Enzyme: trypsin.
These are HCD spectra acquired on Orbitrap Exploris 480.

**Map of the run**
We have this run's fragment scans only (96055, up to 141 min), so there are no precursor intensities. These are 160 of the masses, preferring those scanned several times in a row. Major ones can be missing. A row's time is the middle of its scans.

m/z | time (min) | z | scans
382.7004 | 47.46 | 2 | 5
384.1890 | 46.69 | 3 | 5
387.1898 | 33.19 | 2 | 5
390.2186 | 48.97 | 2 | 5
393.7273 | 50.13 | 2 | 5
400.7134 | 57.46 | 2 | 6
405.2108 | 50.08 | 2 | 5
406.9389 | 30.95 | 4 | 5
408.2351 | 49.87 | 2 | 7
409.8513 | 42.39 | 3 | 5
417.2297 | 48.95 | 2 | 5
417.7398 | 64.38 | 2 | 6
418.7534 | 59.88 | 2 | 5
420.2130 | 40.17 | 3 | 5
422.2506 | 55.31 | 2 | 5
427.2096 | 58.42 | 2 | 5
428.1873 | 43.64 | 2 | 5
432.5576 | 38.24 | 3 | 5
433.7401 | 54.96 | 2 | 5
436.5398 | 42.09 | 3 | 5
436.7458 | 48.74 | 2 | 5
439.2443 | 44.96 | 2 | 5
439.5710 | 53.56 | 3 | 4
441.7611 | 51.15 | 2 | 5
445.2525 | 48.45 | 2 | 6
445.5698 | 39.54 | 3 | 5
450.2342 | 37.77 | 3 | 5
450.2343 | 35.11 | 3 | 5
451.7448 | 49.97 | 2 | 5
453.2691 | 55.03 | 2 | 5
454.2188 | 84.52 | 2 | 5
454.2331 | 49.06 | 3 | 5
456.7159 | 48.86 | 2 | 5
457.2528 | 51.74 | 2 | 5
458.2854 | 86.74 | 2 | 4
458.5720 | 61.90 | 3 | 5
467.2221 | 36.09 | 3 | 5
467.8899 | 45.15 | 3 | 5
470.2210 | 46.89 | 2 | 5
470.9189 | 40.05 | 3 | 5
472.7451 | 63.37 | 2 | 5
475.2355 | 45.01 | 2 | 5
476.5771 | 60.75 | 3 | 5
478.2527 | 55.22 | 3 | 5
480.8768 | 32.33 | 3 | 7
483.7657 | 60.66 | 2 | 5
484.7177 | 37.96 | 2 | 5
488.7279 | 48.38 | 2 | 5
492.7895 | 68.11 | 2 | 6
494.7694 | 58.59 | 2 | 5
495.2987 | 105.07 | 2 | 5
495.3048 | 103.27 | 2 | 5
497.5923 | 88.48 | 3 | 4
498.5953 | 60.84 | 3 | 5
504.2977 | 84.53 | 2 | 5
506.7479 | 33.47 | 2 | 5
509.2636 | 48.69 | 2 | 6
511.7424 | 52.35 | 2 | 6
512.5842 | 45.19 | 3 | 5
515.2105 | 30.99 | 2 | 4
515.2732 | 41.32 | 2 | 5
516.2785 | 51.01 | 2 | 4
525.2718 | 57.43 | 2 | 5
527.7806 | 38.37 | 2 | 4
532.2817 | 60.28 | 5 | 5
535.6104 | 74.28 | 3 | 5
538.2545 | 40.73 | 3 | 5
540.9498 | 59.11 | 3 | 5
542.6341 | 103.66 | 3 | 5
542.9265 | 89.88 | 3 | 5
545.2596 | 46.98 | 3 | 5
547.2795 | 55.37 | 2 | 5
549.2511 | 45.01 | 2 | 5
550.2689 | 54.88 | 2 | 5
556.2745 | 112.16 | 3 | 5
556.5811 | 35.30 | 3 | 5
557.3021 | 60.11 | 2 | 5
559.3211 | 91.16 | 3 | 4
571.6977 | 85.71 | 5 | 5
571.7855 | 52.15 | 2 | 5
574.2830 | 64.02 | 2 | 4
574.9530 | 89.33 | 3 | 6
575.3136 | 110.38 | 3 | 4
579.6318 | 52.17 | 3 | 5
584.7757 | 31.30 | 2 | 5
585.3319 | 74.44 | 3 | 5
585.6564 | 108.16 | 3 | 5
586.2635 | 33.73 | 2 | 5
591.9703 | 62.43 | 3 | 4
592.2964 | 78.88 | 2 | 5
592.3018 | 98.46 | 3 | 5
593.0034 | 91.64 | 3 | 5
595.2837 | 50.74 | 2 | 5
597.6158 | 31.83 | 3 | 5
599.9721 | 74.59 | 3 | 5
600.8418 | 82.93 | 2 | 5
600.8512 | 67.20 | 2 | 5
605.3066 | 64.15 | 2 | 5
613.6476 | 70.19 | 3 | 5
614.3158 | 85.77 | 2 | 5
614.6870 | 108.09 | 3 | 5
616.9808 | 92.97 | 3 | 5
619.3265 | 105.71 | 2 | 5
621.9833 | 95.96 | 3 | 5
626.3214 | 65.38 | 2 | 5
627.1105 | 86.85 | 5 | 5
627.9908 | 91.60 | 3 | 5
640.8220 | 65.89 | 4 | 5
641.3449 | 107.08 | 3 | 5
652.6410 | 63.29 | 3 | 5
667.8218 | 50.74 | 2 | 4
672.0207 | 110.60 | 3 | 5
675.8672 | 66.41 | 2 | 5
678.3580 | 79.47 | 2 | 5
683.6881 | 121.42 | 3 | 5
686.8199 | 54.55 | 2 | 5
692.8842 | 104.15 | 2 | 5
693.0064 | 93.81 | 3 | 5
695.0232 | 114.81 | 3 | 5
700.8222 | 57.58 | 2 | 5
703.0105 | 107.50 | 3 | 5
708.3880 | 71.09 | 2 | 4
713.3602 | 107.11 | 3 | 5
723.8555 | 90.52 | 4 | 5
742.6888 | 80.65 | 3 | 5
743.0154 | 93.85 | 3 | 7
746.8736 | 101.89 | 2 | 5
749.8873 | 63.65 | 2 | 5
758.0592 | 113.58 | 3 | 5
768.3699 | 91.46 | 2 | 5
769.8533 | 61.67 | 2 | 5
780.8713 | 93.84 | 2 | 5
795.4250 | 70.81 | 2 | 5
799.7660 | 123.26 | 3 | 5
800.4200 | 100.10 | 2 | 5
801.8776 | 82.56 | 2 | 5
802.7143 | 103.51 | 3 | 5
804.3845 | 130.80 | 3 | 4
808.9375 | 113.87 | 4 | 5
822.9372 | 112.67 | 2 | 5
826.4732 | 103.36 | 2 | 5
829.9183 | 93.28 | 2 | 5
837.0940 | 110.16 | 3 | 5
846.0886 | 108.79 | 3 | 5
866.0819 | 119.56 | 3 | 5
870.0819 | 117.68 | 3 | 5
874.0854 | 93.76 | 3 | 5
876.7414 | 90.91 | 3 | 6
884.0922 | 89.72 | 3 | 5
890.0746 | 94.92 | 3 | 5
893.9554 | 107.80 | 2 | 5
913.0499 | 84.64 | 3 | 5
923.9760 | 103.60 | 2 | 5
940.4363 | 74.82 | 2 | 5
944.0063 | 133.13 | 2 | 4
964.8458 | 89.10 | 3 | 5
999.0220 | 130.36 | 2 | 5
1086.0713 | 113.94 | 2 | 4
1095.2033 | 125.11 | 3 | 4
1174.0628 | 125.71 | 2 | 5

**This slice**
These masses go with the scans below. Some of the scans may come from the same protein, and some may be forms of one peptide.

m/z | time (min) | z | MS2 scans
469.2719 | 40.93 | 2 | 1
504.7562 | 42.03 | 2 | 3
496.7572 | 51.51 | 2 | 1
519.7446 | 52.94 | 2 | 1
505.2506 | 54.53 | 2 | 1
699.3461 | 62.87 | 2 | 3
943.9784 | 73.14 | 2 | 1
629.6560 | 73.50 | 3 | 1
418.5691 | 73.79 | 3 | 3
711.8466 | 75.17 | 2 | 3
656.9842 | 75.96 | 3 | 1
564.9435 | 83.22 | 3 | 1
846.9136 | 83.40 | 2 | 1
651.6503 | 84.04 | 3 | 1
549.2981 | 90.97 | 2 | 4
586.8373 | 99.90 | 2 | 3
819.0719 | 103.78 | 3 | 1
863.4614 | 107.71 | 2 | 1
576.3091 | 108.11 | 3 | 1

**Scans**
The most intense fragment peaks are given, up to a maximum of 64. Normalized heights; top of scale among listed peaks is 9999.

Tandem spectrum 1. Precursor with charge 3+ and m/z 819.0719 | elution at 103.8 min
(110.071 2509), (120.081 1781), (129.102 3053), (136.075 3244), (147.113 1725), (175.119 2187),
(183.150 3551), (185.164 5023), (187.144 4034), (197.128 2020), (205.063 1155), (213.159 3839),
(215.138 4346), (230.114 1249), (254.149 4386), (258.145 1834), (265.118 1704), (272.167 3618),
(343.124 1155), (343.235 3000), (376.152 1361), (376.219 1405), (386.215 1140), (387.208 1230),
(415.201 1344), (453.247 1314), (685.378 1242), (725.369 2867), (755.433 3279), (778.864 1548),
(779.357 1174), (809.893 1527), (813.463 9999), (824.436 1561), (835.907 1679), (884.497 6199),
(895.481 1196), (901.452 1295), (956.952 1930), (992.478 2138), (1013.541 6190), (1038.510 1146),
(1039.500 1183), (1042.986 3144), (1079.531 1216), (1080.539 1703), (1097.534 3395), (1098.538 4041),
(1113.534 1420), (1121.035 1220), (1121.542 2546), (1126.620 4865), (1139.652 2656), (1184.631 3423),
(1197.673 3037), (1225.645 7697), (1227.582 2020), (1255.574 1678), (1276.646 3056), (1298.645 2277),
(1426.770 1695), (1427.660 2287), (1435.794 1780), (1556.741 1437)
Peak annotations: y1 175.119; y2 272.167; y3 386.215; y5 685.378; y7 901.452; y8 1038.510; y10 1255.574; y13 1556.741; y13(2+) 778.864; y16(2+) 956.952; y17(2+) 992.478; y18(2+) 1042.986; y20(2+) 1121.035; b2 215.138; b2-H2O 197.128; b3-H2O 254.149; a2 187.144; int(TGV) 258.145; Imm-H 110.071; y20(2+) M+1 1121.542
Sequences that fit:
- LTGVTANELTSLGC[Carbamidomethyl]HTDLWNPR (prob. 0.85)
- LTGVATNELTSLGC[Carbamidomethyl]HTDLWNPR (prob. 0.10)
Probably co-isolated: LVAGTALEAPTPVFPR [z=2] - b2 213.159; b8 755.433; y7 813.463; y8 884.497; y9 1013.541; y10 1126.620; y14 1426.770

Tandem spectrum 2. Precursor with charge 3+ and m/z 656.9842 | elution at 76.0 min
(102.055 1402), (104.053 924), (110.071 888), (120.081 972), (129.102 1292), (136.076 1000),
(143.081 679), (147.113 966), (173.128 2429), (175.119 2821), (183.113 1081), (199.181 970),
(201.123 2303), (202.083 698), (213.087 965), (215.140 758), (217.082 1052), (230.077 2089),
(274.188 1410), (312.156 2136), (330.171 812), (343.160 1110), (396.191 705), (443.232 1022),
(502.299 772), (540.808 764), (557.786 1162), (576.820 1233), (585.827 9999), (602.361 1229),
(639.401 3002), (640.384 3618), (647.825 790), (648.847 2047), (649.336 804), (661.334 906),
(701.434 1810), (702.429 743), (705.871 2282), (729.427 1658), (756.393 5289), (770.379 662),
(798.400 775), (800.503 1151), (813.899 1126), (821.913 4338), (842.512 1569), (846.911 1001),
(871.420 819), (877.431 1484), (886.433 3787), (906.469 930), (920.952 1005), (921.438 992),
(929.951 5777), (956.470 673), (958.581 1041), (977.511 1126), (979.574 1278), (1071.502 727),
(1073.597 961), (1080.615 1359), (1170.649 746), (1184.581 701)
Peak annotations: y1 175.119; y5 661.334; y6 798.400; y8 956.470; y9 1071.502; y10 1184.581; y11(2+) 649.336; y14(2+) 770.379; y15(2+) 813.899; b2 230.077; b3 343.160; a2 202.083; Imm-E 102.055; Imm-M 104.053; Imm-H 110.071
Sequences that fit:
- NDLSGNAILDGTHPEM[Oxidation]IR (prob. 0.90)

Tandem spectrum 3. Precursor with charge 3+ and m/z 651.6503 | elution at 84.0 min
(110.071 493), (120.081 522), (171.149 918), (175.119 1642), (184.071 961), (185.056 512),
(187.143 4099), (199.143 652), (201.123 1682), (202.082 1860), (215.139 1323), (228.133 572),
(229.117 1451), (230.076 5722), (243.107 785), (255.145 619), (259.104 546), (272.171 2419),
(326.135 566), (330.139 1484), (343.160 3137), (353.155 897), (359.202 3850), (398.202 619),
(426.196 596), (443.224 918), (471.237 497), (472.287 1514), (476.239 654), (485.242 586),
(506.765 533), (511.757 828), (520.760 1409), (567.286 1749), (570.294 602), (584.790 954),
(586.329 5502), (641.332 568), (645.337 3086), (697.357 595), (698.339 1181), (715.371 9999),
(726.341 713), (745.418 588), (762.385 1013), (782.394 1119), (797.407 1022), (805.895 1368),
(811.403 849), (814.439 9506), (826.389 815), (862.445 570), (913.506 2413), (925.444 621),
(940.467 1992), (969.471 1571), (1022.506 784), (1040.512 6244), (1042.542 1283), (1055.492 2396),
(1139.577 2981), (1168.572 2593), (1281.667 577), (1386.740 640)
Compared with scan 2, the neutral mass is about 16.00 Da lighter. Recurring here: that scan's b2, b3 and y1. Moved by the same mass: that scan's y5 to 645.337, y6 to 782.394, y8 to 940.467, y9 to 1055.492, y10 to 1168.572.
Peak annotations: y1 175.119; y5 645.337; y6 782.394; y8 940.467; y9 1055.492; y10 1168.572; y10(2+) 584.790; y11 1281.667; y11(2+) 641.332; y14(2+) 762.385; y15(2+) 805.895; y16(2+) 862.445; b2 230.076; b3 343.160; b3-NH3 326.135; a2 202.082; int(GNA) 243.107; int(SGN) 259.104; int(SGNA) 330.139; Imm-H 110.071
Sequences that fit:
- NDLSGNAILDGTHPEMIR (prob. 0.90)
Probably co-isolated: TIGGHTPFTGAVVENLSPR [z=3] - b2 215.139; y2 272.171; y3 359.202; y4 472.287; b6 567.286; y5 586.329; y6 715.371; b8 811.403; y7 814.439; y8 913.506; b10 969.471; b11 1040.512; b12 1139.577; y13 1386.740

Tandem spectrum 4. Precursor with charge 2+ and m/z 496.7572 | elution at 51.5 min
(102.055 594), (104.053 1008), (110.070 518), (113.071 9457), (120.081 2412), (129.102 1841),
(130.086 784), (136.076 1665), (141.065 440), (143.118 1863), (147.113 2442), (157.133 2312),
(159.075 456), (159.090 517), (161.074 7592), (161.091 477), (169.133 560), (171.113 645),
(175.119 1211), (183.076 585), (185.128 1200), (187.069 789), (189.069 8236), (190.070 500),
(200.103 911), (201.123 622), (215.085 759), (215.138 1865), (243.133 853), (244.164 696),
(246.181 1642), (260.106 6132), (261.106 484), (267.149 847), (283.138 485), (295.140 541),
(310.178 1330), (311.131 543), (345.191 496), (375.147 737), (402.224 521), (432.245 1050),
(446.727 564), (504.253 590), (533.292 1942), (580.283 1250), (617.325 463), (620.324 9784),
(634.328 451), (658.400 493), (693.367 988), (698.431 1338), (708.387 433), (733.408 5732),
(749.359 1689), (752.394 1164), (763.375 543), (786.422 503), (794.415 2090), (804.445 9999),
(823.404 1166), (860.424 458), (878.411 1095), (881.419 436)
Peak annotations: y1 147.113; y2 246.181; y4 432.245; y5 533.292; y5(2+) 267.149; y6 620.324; y7 733.408; y8 804.445; b2 189.069; b3 260.106; y1-H2O 129.102; y1-NH3 130.086; a2 161.074; int(TG-H2O) 141.065; int(AL-CO) 157.133; int(TG) 159.075; int(AL) 185.128; int(GE) 187.069; int(LS) 201.123; Imm-E 102.055; Imm-M 104.053
Sequences that fit:
- GMALSTGEVK (prob. 0.99)

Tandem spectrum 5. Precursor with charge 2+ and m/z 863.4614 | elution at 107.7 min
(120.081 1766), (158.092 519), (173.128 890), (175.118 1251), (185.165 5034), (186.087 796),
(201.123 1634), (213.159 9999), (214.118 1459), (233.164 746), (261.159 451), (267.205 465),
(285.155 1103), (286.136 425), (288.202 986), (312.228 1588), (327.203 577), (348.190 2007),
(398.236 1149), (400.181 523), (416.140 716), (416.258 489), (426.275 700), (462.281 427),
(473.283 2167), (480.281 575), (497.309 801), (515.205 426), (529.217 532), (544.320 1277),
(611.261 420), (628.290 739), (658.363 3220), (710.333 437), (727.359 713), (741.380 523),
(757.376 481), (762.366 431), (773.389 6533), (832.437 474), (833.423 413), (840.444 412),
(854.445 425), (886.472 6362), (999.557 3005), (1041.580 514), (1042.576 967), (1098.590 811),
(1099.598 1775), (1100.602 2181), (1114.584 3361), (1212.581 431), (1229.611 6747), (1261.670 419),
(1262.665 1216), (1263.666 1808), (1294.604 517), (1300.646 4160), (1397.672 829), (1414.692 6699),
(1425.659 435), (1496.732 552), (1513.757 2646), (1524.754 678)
Peak annotations: y1 175.118; y2 288.202; y3 416.258; y4 473.283; y5 544.320; y6 658.363; y7 773.389; y8 886.472; y9 999.557; y10 1114.584; y11 1229.611; y12 1300.646; y13 1414.692; y14 1513.757; y14(2+) 757.376; b2 213.159; b3 312.228; b5 497.309; b7 727.359; b8 840.444; y1-NH3 158.092; y11-NH3 1212.581; y13-NH3 1397.672; y14-NH3 1496.732; b5-NH3 480.281; b7-NH3 710.333; a2 185.165; p-H2O(2+) 854.445; int(NA) 186.087; int(VN) 214.118; int(VNA) 285.155; int(LVN) 327.203; int(LVNA) 398.236; int(VNAD) 400.181; int(NADD) 416.140
Sequences that fit:
- VLVNADDLLDNAGQLR (prob. 0.99)

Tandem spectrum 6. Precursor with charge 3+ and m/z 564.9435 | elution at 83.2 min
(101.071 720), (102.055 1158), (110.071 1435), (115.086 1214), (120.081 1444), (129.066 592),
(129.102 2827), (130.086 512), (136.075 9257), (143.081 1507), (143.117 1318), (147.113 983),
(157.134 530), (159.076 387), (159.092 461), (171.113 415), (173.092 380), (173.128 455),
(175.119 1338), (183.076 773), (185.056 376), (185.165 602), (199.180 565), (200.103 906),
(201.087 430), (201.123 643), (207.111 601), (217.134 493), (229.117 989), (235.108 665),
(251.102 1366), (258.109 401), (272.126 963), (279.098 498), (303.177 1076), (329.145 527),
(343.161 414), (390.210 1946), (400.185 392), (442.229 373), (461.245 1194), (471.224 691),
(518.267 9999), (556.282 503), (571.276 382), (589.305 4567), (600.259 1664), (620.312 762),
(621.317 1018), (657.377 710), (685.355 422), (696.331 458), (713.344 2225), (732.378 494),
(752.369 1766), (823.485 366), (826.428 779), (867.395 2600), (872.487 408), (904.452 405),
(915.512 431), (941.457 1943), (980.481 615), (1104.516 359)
Peak annotations: y1 175.119; y3 303.177; y4 390.210; y5 461.245; y6 518.267; y7 589.305; y8 752.369; y9 867.395; y10 980.481; b2 143.081; b3 272.126; b4 343.161; b5 471.224; b6 600.259; b7 713.344; b8 826.428; b9 941.457; b10 1104.516; a2 115.086; a7 685.355; int(AG) 129.066; int(AS) 159.076; int(AE-CO) 173.092; int(AE-H2O) 183.076; int(AQ) 200.103; int(AE) 201.087; int(ID-CO) 201.123; int(YA-CO) 207.111; int(ID) 229.117; int(YA) 235.108; int(DY-CO) 251.102; int(QE) 258.109; int(DY) 279.098; int(EAQ) 329.145; int(AEAQ) 400.185; int(AQEL) 442.229; Imm-Q 101.071; Imm-E 102.055; Imm-Y 136.075
Sequences that fit:
- AAEAQELIDYAGASGAR (prob. 0.99)

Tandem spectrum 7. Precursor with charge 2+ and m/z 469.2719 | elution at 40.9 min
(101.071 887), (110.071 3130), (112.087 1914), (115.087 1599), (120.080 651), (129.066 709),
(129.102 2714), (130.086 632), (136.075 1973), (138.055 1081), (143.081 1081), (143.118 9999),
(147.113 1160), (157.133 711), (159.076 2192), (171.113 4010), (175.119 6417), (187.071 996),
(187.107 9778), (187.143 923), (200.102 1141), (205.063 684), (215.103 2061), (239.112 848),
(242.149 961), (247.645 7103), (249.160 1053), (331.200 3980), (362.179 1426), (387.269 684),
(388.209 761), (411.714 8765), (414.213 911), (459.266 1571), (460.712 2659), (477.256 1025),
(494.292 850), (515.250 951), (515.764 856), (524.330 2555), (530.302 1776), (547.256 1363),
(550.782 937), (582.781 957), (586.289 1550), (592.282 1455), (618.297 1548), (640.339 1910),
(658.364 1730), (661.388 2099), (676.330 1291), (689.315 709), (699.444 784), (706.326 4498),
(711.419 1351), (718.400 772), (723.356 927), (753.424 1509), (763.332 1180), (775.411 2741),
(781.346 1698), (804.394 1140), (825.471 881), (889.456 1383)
Peak annotations: none made
Sequences that fit: no peptide assigned

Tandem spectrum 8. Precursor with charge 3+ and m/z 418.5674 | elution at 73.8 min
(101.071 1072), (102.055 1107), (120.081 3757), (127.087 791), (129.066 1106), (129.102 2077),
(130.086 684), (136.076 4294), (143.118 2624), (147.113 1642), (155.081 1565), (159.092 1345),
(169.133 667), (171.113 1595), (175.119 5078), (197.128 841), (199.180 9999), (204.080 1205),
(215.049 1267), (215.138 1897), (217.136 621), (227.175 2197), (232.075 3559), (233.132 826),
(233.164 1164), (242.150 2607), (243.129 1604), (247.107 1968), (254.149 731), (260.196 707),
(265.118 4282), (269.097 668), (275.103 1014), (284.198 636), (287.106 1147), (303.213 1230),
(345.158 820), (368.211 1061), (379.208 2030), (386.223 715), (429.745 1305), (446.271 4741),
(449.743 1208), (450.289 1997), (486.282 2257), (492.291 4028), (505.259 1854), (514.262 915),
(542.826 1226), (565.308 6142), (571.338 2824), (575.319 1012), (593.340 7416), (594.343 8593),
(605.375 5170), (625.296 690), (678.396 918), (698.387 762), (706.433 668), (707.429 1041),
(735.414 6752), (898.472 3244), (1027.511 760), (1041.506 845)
Peak annotations: y1 175.119; y2 303.213; y4 565.308; y5 678.396; y6 735.414; y6(2+) 368.211; y7 898.472; y7(2+) 449.743; y8 1027.511; y8(2+) 514.262; b2 227.175; y8-H2O(2+) 505.259; a2 199.180; Imm-E 102.055; Imm-F 120.081; Imm-Y 136.076
Sequences that fit:
- LIEYGIDFKR (prob. 0.99)
Probably co-isolated: AC[Carbamidomethyl]LLGFR [z=2] - b2 232.075; b3 345.158; y3 379.208; y4 492.291; y5 605.375

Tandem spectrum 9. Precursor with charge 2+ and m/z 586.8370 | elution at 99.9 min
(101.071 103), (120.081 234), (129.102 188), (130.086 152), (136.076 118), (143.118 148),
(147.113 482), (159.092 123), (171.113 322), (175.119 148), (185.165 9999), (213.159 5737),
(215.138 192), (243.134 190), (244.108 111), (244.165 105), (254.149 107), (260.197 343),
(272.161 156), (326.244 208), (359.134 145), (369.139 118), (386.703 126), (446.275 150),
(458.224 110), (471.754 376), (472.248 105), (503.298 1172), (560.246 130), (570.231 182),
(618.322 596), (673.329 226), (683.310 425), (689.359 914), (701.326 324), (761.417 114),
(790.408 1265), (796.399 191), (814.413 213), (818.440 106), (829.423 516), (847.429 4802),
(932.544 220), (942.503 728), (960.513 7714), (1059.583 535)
Peak annotations: y1 147.113; y2 260.197; y3 446.275; y4 503.298; y5 618.322; y6 689.359; y7 790.408; y8 847.429; y9 960.513; y10 1059.583; b2 213.159; b3 326.244; y1-H2O 129.102; y1-NH3 130.086; y7-H2O(2+) 386.703; y8-H2O 829.423; y9-H2O 942.503; y9-H2O(2+) 471.754; y9-NH3(2+) 472.248; a2 185.165; int(LG-CO) 143.118; int(LG) 171.113; int(GW) 244.108; int(LGT-H2O) 254.149; int(LGT) 272.161; int(DGW) 359.134; Imm-W 159.092
Sequences that fit:
- LVLGTADGWLK (prob. 0.99)

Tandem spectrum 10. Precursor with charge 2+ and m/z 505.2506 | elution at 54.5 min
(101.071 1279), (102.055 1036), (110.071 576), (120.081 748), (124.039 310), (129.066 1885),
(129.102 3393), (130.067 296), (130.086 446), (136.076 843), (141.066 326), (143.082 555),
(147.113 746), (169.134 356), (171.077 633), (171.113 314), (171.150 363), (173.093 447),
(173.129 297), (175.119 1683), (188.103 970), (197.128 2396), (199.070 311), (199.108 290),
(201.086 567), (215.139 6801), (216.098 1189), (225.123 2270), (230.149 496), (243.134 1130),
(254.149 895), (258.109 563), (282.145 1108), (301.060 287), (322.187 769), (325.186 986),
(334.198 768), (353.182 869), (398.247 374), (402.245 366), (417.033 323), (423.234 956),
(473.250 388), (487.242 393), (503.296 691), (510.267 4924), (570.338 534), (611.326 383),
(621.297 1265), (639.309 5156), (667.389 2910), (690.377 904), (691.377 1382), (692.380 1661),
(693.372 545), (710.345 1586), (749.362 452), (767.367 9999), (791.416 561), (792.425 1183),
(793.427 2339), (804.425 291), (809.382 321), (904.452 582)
Peak annotations: y1 175.119; y2 322.187; y3 423.234; y4 510.267; y5 639.309; y6 710.345; y7 767.367; b2 243.134; y5-H2O 621.297; y7-H2O 749.362; b2-H2O 225.123; b3-H2O 282.145; b4-H2O 353.182; a1 102.055; a2 215.139; int(GA-CO) 101.071; int(GA) 129.066; int(LG) 171.113; int(AE-CO) 173.093; int(AE) 201.086; int(GAE) 258.109; Imm-F 120.081
Sequences that fit:
- ELGAESTFR (prob. 0.99)

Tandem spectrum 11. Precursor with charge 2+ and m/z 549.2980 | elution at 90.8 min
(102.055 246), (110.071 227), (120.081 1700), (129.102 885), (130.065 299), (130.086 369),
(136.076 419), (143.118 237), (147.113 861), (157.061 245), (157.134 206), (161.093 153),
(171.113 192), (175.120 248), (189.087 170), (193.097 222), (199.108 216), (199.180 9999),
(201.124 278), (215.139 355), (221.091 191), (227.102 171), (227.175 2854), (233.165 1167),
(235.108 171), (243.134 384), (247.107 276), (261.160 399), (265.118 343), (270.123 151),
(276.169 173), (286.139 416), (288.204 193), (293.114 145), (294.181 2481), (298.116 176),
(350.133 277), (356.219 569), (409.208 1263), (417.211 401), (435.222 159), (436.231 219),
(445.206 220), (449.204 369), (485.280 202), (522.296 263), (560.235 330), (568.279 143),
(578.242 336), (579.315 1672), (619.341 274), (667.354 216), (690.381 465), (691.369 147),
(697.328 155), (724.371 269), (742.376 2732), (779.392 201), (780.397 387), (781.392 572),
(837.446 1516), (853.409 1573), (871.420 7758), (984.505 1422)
Against scan 8, the neutral mass is about 156.10 Da lighter. Recurring here: scan 8's b2. Moved by the same mass: that scan's y2 to 147.113 (y1 here), y4 to 409.208 (y3 here), y5 to 522.296 (y4 here), y6 to 579.315 (y5 here), y7 to 742.376 (y6 here).
Peak annotations: y1 147.113; y2 294.181; y3 409.208; y4 522.296; y5 579.315; y6 742.376; y7 871.420; y8 984.505; b2 227.175; b3 356.219; y1-H2O 129.102; y1-NH3 130.086; y2-H2O 276.169; y6-H2O 724.371; y7-H2O 853.409; a2 199.180; int(GI-CO) 143.118; int(GI) 171.113; int(YG-CO) 193.097; int(IE-CO) 215.139; int(YG) 221.091; int(IE) 243.134; int(EY-CO) 265.118; int(GID) 286.139; int(EY) 293.114; int(EYG) 350.133; int(YGID) 449.204; Imm-E 102.055; Imm-F 120.081; Imm-Y 136.076
Sequences that fit:
- LIEYGIDFK (prob. 0.99)

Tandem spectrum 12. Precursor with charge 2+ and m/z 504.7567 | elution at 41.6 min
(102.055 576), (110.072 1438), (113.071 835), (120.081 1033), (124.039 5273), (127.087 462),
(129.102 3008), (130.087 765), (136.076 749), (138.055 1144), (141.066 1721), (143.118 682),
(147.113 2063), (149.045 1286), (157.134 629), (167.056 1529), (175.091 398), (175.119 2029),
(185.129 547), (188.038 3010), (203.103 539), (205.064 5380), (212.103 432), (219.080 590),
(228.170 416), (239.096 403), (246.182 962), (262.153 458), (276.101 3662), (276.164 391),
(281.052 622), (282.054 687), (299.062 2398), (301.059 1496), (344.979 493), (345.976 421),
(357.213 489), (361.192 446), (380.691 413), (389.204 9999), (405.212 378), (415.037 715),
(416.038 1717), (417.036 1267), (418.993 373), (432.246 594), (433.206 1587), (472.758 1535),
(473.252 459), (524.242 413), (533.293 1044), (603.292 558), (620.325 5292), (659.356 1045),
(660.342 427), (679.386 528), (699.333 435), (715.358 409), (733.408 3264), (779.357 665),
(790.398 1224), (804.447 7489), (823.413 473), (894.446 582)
Relative to scan 4, the neutral mass is about 16.00 Da heavier. Recurring here: scan 4's y1, y2, y4, y5, y6, y7 and y8. Shifted by that mass: that scan's b2 to 205.064, b3 to 276.101.
Peak annotations: y1 147.113; y2 246.182; y4 432.246; y5 533.293; y6 620.325; y7 733.408; y8 804.447; b2 205.064; b3 276.101; y1-H2O 129.102; y1-NH3 130.087; y2-H2O 228.170; y3-H2O 357.213; b2-CH4SO 141.066; b3-CH4SO 212.103; b8-CH4SO 699.333; p-CH4SO(2+) 472.758; Imm-E 102.055
Sequences that fit:
- GM[Oxidation]ALSTGEVK (prob. 0.99)

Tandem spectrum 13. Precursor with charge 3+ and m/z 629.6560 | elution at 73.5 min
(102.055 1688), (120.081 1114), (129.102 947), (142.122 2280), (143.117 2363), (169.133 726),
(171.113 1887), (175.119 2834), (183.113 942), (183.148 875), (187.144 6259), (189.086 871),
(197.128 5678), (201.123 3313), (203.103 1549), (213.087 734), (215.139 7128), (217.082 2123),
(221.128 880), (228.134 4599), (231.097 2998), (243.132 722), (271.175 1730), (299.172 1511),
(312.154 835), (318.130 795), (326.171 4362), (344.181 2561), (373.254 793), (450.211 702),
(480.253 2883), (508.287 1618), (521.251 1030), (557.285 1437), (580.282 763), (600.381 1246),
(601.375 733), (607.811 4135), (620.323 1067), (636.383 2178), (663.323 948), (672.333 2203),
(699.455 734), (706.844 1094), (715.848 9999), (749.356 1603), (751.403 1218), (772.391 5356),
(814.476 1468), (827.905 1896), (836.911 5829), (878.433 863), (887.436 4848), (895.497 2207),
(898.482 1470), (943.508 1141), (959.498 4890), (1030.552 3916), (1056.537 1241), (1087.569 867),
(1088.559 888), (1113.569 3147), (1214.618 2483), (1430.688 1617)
Peak annotations: y1 175.119; y4 508.287; y5 636.383; y6 751.403; y7 898.482; y9 1056.537; y10 1113.569; y10(2+) 557.285; y11 1214.618; y11(2+) 607.811; y12(2+) 672.333; y13 1430.688; y13(2+) 715.848; y14(2+) 772.391; y15(2+) 836.911; y16(2+) 887.436; b2 215.139; b3 344.181; y2-NH3 271.175; y12-H2O(2+) 663.323; y13-H2O(2+) 706.844; y15-H2O(2+) 827.905; y16-H2O(2+) 878.433; b2-H2O 197.128; b3-H2O 326.171; a2 187.144; int(IS-H2O) 183.113; int(SE-CO) 189.086; int(IS) 201.123; int(TE-CO) 203.103; int(TE-H2O) 213.087; int(SE) 217.082; int(TE) 231.097; int(EI) 243.132; int(SET) 318.130; Imm-E 102.055; Imm-F 120.081
Sequences that fit:
- ITEISETGGTFDKGYLR (prob. 0.99)
Probably co-isolated: EVSEDVNIVVR [z=2] - y3 373.254; y5 600.381; y6 699.455; y7 814.476; y9 1030.552

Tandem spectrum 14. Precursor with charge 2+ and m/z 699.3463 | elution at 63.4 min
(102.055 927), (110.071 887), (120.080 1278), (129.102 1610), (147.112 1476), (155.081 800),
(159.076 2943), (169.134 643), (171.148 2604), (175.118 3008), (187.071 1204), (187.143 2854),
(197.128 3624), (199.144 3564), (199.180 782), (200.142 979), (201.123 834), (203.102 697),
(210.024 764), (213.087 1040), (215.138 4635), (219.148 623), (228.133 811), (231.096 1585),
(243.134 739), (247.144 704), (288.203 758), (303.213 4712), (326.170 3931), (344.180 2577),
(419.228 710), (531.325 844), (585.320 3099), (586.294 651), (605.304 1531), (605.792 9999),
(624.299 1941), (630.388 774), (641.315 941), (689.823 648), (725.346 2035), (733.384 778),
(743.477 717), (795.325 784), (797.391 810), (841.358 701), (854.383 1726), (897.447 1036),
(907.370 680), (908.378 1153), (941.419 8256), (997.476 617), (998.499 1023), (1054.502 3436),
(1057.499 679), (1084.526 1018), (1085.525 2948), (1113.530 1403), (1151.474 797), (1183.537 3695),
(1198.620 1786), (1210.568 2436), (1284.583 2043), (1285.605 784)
Relative to scan 13, the neutral mass is about 489.27 Da lighter. Recurring here: that scan's b2 and b3. Shifted by that mass: that scan's y5 to 147.112 (y1 here), y10 to 624.299 (y6 here), y11 to 725.346 (y7 here), y13 to 941.419 (y9 here).
Peak annotations: y1 147.112; y6 624.299; y7 725.346; y8 854.383; y9 941.419; y10 1054.502; y11 1183.537; y12 1284.583; b2 215.138; b3 344.180; y1-H2O 129.102; b2-H2O 197.128; b3-H2O 326.170; a2 187.143; Imm-E 102.055; Imm-F 120.080
Sequences that fit:
- ITEISETGGTFDK (prob. 0.99)

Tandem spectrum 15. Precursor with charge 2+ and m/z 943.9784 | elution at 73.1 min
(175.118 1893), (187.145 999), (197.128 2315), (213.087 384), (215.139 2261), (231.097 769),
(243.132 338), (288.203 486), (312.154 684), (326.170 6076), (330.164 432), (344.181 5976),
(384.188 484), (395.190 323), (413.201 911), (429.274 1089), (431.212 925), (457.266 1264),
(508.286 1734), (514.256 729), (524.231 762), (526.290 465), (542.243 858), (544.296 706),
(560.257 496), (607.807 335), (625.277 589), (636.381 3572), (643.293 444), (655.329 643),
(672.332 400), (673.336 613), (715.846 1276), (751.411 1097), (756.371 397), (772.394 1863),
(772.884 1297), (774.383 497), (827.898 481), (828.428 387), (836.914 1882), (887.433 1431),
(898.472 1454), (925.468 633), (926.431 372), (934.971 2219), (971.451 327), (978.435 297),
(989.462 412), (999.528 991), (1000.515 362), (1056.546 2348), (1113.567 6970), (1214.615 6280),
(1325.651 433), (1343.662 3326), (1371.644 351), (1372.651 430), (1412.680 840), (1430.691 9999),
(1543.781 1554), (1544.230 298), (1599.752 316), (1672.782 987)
The same neutral mass as scan 13, at another charge and at about the same time. The peaks in common include scan 13's y11, y11(2+), y12(2+), y13, y13(2+), y14(2+), y15(2+) and y16(2+).
Peak annotations: y1 175.118; y2 288.203; y4 508.286; y5 636.381; y6 751.411; y7 898.472; y8 999.528; y9 1056.546; y10 1113.567; y11 1214.615; y11(2+) 607.807; y12 1343.662; y12(2+) 672.332; y13 1430.691; y13(2+) 715.846; y14 1543.781; y14(2+) 772.394; y15(2+) 836.914; y16(2+) 887.433; b2 215.139; b3 344.181; b4 457.266; b5 544.296; b6 673.336; b7 774.383; b15 1599.752; y12-H2O 1325.651; y13-H2O 1412.680; y15-H2O(2+) 827.898; b2-H2O 197.128; b3-H2O 326.170; b5-H2O 526.290; b6-H2O 655.329; b7-H2O 756.371; a2 187.145; a4 429.274; p-H2O(2+) 934.971; int(TE-H2O) 213.087; int(TE) 231.097; int(EI) 243.132; int(EIS-H2O) 312.154; int(EIS) 330.164; int(TEIS) 431.212
Sequences that fit:
- ITEISETGGTFDKGYLR (prob. 0.99)

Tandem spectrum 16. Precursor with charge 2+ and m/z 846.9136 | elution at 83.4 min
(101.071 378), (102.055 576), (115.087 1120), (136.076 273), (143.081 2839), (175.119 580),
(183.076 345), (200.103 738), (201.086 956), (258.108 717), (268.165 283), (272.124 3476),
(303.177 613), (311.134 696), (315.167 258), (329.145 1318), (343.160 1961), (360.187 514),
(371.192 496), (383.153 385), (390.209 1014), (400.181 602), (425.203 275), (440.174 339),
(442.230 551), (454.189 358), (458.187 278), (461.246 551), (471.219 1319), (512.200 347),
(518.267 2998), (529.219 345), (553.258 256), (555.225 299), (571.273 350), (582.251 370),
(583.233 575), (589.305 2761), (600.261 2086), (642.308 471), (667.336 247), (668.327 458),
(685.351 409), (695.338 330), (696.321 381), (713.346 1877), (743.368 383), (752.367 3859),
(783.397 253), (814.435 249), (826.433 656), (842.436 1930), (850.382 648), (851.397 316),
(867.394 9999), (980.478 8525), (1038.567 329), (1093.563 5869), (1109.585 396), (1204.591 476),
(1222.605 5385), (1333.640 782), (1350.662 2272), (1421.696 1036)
Same neutral mass as scan 6, in a different charge state and at about the same time. The peaks in common include scan 6's y3, y4, y5, y6, y7, y8, y9 and y10.
Peak annotations: y1 175.119; y3 303.177; y4 390.209; y5 461.246; y6 518.267; y7 589.305; y8 752.367; y9 867.394; y10 980.478; y11 1093.563; y12 1222.605; y13 1350.662; y14 1421.696; b2 143.081; b3 272.124; b4 343.160; b5 471.219; b6 600.261; b7 713.346; b8 826.433; y12-H2O 1204.591; y13-NH3 1333.640; b5-NH3 454.189; b6-H2O 582.251; b6-NH3 583.233; b7-H2O 695.338; b7-NH3 696.321; a2 115.087; a4 315.167; a7 685.351; int(AE-H2O) 183.076; int(AQ) 200.103; int(AE) 201.086; int(QE) 258.108; int(EAQ-H2O) 311.134; int(EAQ) 329.145; int(QEL) 371.192; int(AEAQ) 400.181; int(AQEL) 442.230; int(EAQE) 458.187; Imm-Q 101.071; Imm-E 102.055; Imm-Y 136.076
Sequences that fit:
- AAEAQELIDYAGASGAR (prob. 0.99)

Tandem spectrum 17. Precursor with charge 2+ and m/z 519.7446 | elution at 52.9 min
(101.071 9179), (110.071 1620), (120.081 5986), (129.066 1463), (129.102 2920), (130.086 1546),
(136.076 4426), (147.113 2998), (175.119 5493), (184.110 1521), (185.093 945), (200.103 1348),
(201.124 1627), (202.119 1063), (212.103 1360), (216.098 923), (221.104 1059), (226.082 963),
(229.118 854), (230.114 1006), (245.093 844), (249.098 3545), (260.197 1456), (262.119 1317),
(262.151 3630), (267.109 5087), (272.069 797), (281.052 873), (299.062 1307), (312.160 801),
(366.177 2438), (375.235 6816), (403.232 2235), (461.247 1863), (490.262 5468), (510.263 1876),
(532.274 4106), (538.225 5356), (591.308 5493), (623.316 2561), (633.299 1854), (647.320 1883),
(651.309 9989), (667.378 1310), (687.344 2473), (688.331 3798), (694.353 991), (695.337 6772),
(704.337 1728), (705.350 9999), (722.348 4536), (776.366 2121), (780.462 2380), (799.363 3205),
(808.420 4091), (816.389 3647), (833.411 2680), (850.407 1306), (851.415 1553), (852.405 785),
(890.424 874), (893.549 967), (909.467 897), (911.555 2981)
Peak annotations: y1 175.119; y4 461.247; y5 647.320; y6 776.366; y7 890.424; b2 262.119; b2-NH3 245.093; Imm-F 120.081
Sequences that fit:
- FNEWNATR picked at isotope +1 (prob. 0.85)

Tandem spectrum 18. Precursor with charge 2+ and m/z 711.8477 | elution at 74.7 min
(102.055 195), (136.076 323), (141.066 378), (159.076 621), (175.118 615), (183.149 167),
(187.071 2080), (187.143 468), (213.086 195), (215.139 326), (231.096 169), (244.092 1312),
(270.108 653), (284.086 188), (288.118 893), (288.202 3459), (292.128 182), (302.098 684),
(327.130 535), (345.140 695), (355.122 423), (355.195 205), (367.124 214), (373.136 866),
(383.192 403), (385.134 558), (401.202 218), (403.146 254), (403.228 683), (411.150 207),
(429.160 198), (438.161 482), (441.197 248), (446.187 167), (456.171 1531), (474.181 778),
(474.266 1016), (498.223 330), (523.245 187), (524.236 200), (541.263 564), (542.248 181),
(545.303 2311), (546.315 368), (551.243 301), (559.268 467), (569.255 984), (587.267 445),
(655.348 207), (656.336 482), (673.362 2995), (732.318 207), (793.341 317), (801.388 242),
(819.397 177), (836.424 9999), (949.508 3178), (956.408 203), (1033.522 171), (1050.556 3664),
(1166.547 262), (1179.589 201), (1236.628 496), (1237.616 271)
Peak annotations: y1 175.118; y2 288.202; y3 403.228; y4 474.266; y5 545.303; y6 673.362; y7 836.424; y8 949.508; y9 1050.556; y10 1179.589; y11 1236.628; b2 187.071; b3 244.092; b4 373.136; b5 474.181; b6 587.267; y6-H2O 655.348; y6-NH3 656.336; y7-NH3 819.397; y9-NH3 1033.522; b4-H2O 355.122; b5-H2O 456.171; b6-H2O 569.255; b7-H2O 732.318; a2 159.076; a4 345.140; a5 446.187; a6 559.268; int(TI-CO) 187.143; int(ET-H2O) 213.086; int(TI) 215.139; int(ET) 231.096; int(GET-H2O) 270.108; int(DGE-H2O) 284.086; int(GET) 288.118; int(YQ) 292.128; int(DGE) 302.098; int(GETI) 401.202; int(DGET) 403.146; Imm-E 102.055; Imm-Y 136.076
Sequences that fit:
- ADGETIYQAADLR (prob. 0.99)
Probably co-isolated: TGVPIYPDEGGYR [z=2] - b4 355.195; y7 793.341; y8 956.408; y10 1166.547

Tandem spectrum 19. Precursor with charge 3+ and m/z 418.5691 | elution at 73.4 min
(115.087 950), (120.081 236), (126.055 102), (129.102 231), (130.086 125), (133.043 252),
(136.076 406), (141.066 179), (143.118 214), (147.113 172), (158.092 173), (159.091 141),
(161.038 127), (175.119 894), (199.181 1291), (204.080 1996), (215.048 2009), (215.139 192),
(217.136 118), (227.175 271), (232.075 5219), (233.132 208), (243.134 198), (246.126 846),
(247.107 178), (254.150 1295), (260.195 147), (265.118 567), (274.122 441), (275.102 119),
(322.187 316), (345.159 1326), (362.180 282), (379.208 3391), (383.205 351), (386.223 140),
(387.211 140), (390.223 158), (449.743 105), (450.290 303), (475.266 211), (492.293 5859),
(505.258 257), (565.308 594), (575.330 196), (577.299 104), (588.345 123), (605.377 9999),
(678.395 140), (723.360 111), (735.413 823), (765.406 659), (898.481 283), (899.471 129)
Same precursor as scan 8 and at about the same time. Shared peaks include scan 8's b2, y1, y4, y5, y6, y7 and y7(2+).
Peak annotations: y1 175.119; y3 450.290; y4 565.308; y5 678.395; y6 735.413; y7 898.481; y7(2+) 449.743; b2 227.175; y1-NH3 158.092; y8-H2O(2+) 505.258; a2 199.181; Imm-F 120.081; Imm-Y 136.076
Sequences that fit:
- LIEYGIDFKR (prob. 0.90)
Probably co-isolated: AC[Carbamidomethyl]LLGFR [z=2] - b2 232.075; y2 322.187; b3 345.159; y3 379.208; y4 492.293; y5 605.377; y6 765.406

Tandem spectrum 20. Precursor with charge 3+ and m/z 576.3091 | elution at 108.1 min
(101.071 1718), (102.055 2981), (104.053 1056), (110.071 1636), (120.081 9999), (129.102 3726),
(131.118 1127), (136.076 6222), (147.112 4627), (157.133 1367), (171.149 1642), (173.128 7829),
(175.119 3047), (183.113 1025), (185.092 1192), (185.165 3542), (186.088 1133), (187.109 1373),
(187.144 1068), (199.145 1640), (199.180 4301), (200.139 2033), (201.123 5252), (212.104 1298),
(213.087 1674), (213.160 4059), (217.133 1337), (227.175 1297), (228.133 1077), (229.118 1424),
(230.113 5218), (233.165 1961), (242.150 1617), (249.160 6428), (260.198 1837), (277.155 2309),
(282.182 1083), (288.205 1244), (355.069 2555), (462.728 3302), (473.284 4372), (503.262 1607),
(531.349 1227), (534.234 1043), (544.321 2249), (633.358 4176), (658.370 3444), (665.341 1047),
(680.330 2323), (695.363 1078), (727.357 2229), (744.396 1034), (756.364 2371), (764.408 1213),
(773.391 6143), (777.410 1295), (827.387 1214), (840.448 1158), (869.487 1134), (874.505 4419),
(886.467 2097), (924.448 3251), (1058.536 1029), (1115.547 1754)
Peak annotations: y1 175.119; y2 288.205; y4 473.284; y5 544.321; y6 658.370; y7 773.391; y8 886.467; b2 213.160; b7 727.357; b8 840.448; y7-NH3 756.364; a2 185.165; Imm-Q 101.071
Sequences that fit:
- VLVNADDLLDNAGQLR picked at isotope +1 (prob. 0.95)

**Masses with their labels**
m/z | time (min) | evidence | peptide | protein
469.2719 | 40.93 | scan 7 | unassigned | -
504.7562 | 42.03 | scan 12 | GM[Oxidation]ALSTGEVK | fabA
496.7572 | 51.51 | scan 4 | GMALSTGEVK | fabA
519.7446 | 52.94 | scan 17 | FNEWNATR picked at isotope +1 | Xylose isomerase-like TIM barrel domain-containing protein (Q1M5B1)
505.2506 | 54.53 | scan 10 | ELGAESTFR | Xylose isomerase-like TIM barrel domain-containing protein (Q1M5B1)
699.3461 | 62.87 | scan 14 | ITEISETGGTFDK | fabA
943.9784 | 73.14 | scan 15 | ITEISETGGTFDKGYLR | fabA
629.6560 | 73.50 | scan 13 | ITEISETGGTFDKGYLR | fabA
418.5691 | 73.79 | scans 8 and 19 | LIEYGIDFKR | fabA
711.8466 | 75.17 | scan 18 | ADGETIYQAADLR | fabA
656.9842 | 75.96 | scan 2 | NDLSGNAILDGTHPEM[Oxidation]IR | Xylose isomerase-like TIM barrel domain-containing protein (Q1M5B1)
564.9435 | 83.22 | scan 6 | AAEAQELIDYAGASGAR | Xylose isomerase-like TIM barrel domain-containing protein (Q1M5B1)
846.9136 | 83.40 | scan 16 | AAEAQELIDYAGASGAR | Xylose isomerase-like TIM barrel domain-containing protein (Q1M5B1)
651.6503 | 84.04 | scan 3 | NDLSGNAILDGTHPEMIR | Xylose isomerase-like TIM barrel domain-containing protein (Q1M5B1)
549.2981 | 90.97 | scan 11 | LIEYGIDFK | fabA
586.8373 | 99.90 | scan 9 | LVLGTADGWLK | fabA
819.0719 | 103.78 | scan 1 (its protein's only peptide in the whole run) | LTGVTANELTSLGC[Carbamidomethyl]HTDLWNPR | rhaK (rests on one peptide)
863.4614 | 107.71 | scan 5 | VLVNADDLLDNAGQLR | Xylose isomerase-like TIM barrel domain-containing protein (Q1M5B1)
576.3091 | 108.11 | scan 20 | VLVNADDLLDNAGQLR picked at isotope +1 | Xylose isomerase-like TIM barrel domain-containing protein (Q1M5B1)

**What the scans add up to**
- Scans 2, 3, 5, 6, 10, 16, 17 and 20: 5 peptides of Xylose isomerase-like TIM barrel domain-containing protein (pRL110624, Q1M5B1, Rhizobium johnstonii). These scans cover residues 37-54, 73-97, 161-169 and 214-229 of its 270 residues.
- Scans 4, 8, 9, 11, 12, 13, 14, 15, 18 and 19: 7 peptides of 3-hydroxyacyl-[acyl-carrier-protein] dehydratase FabA (fabA, Q1MN48, Rhizobium johnstonii). These scans cover residues 40-56, 104-113, 124-133 and 139-162 of its 171 residues.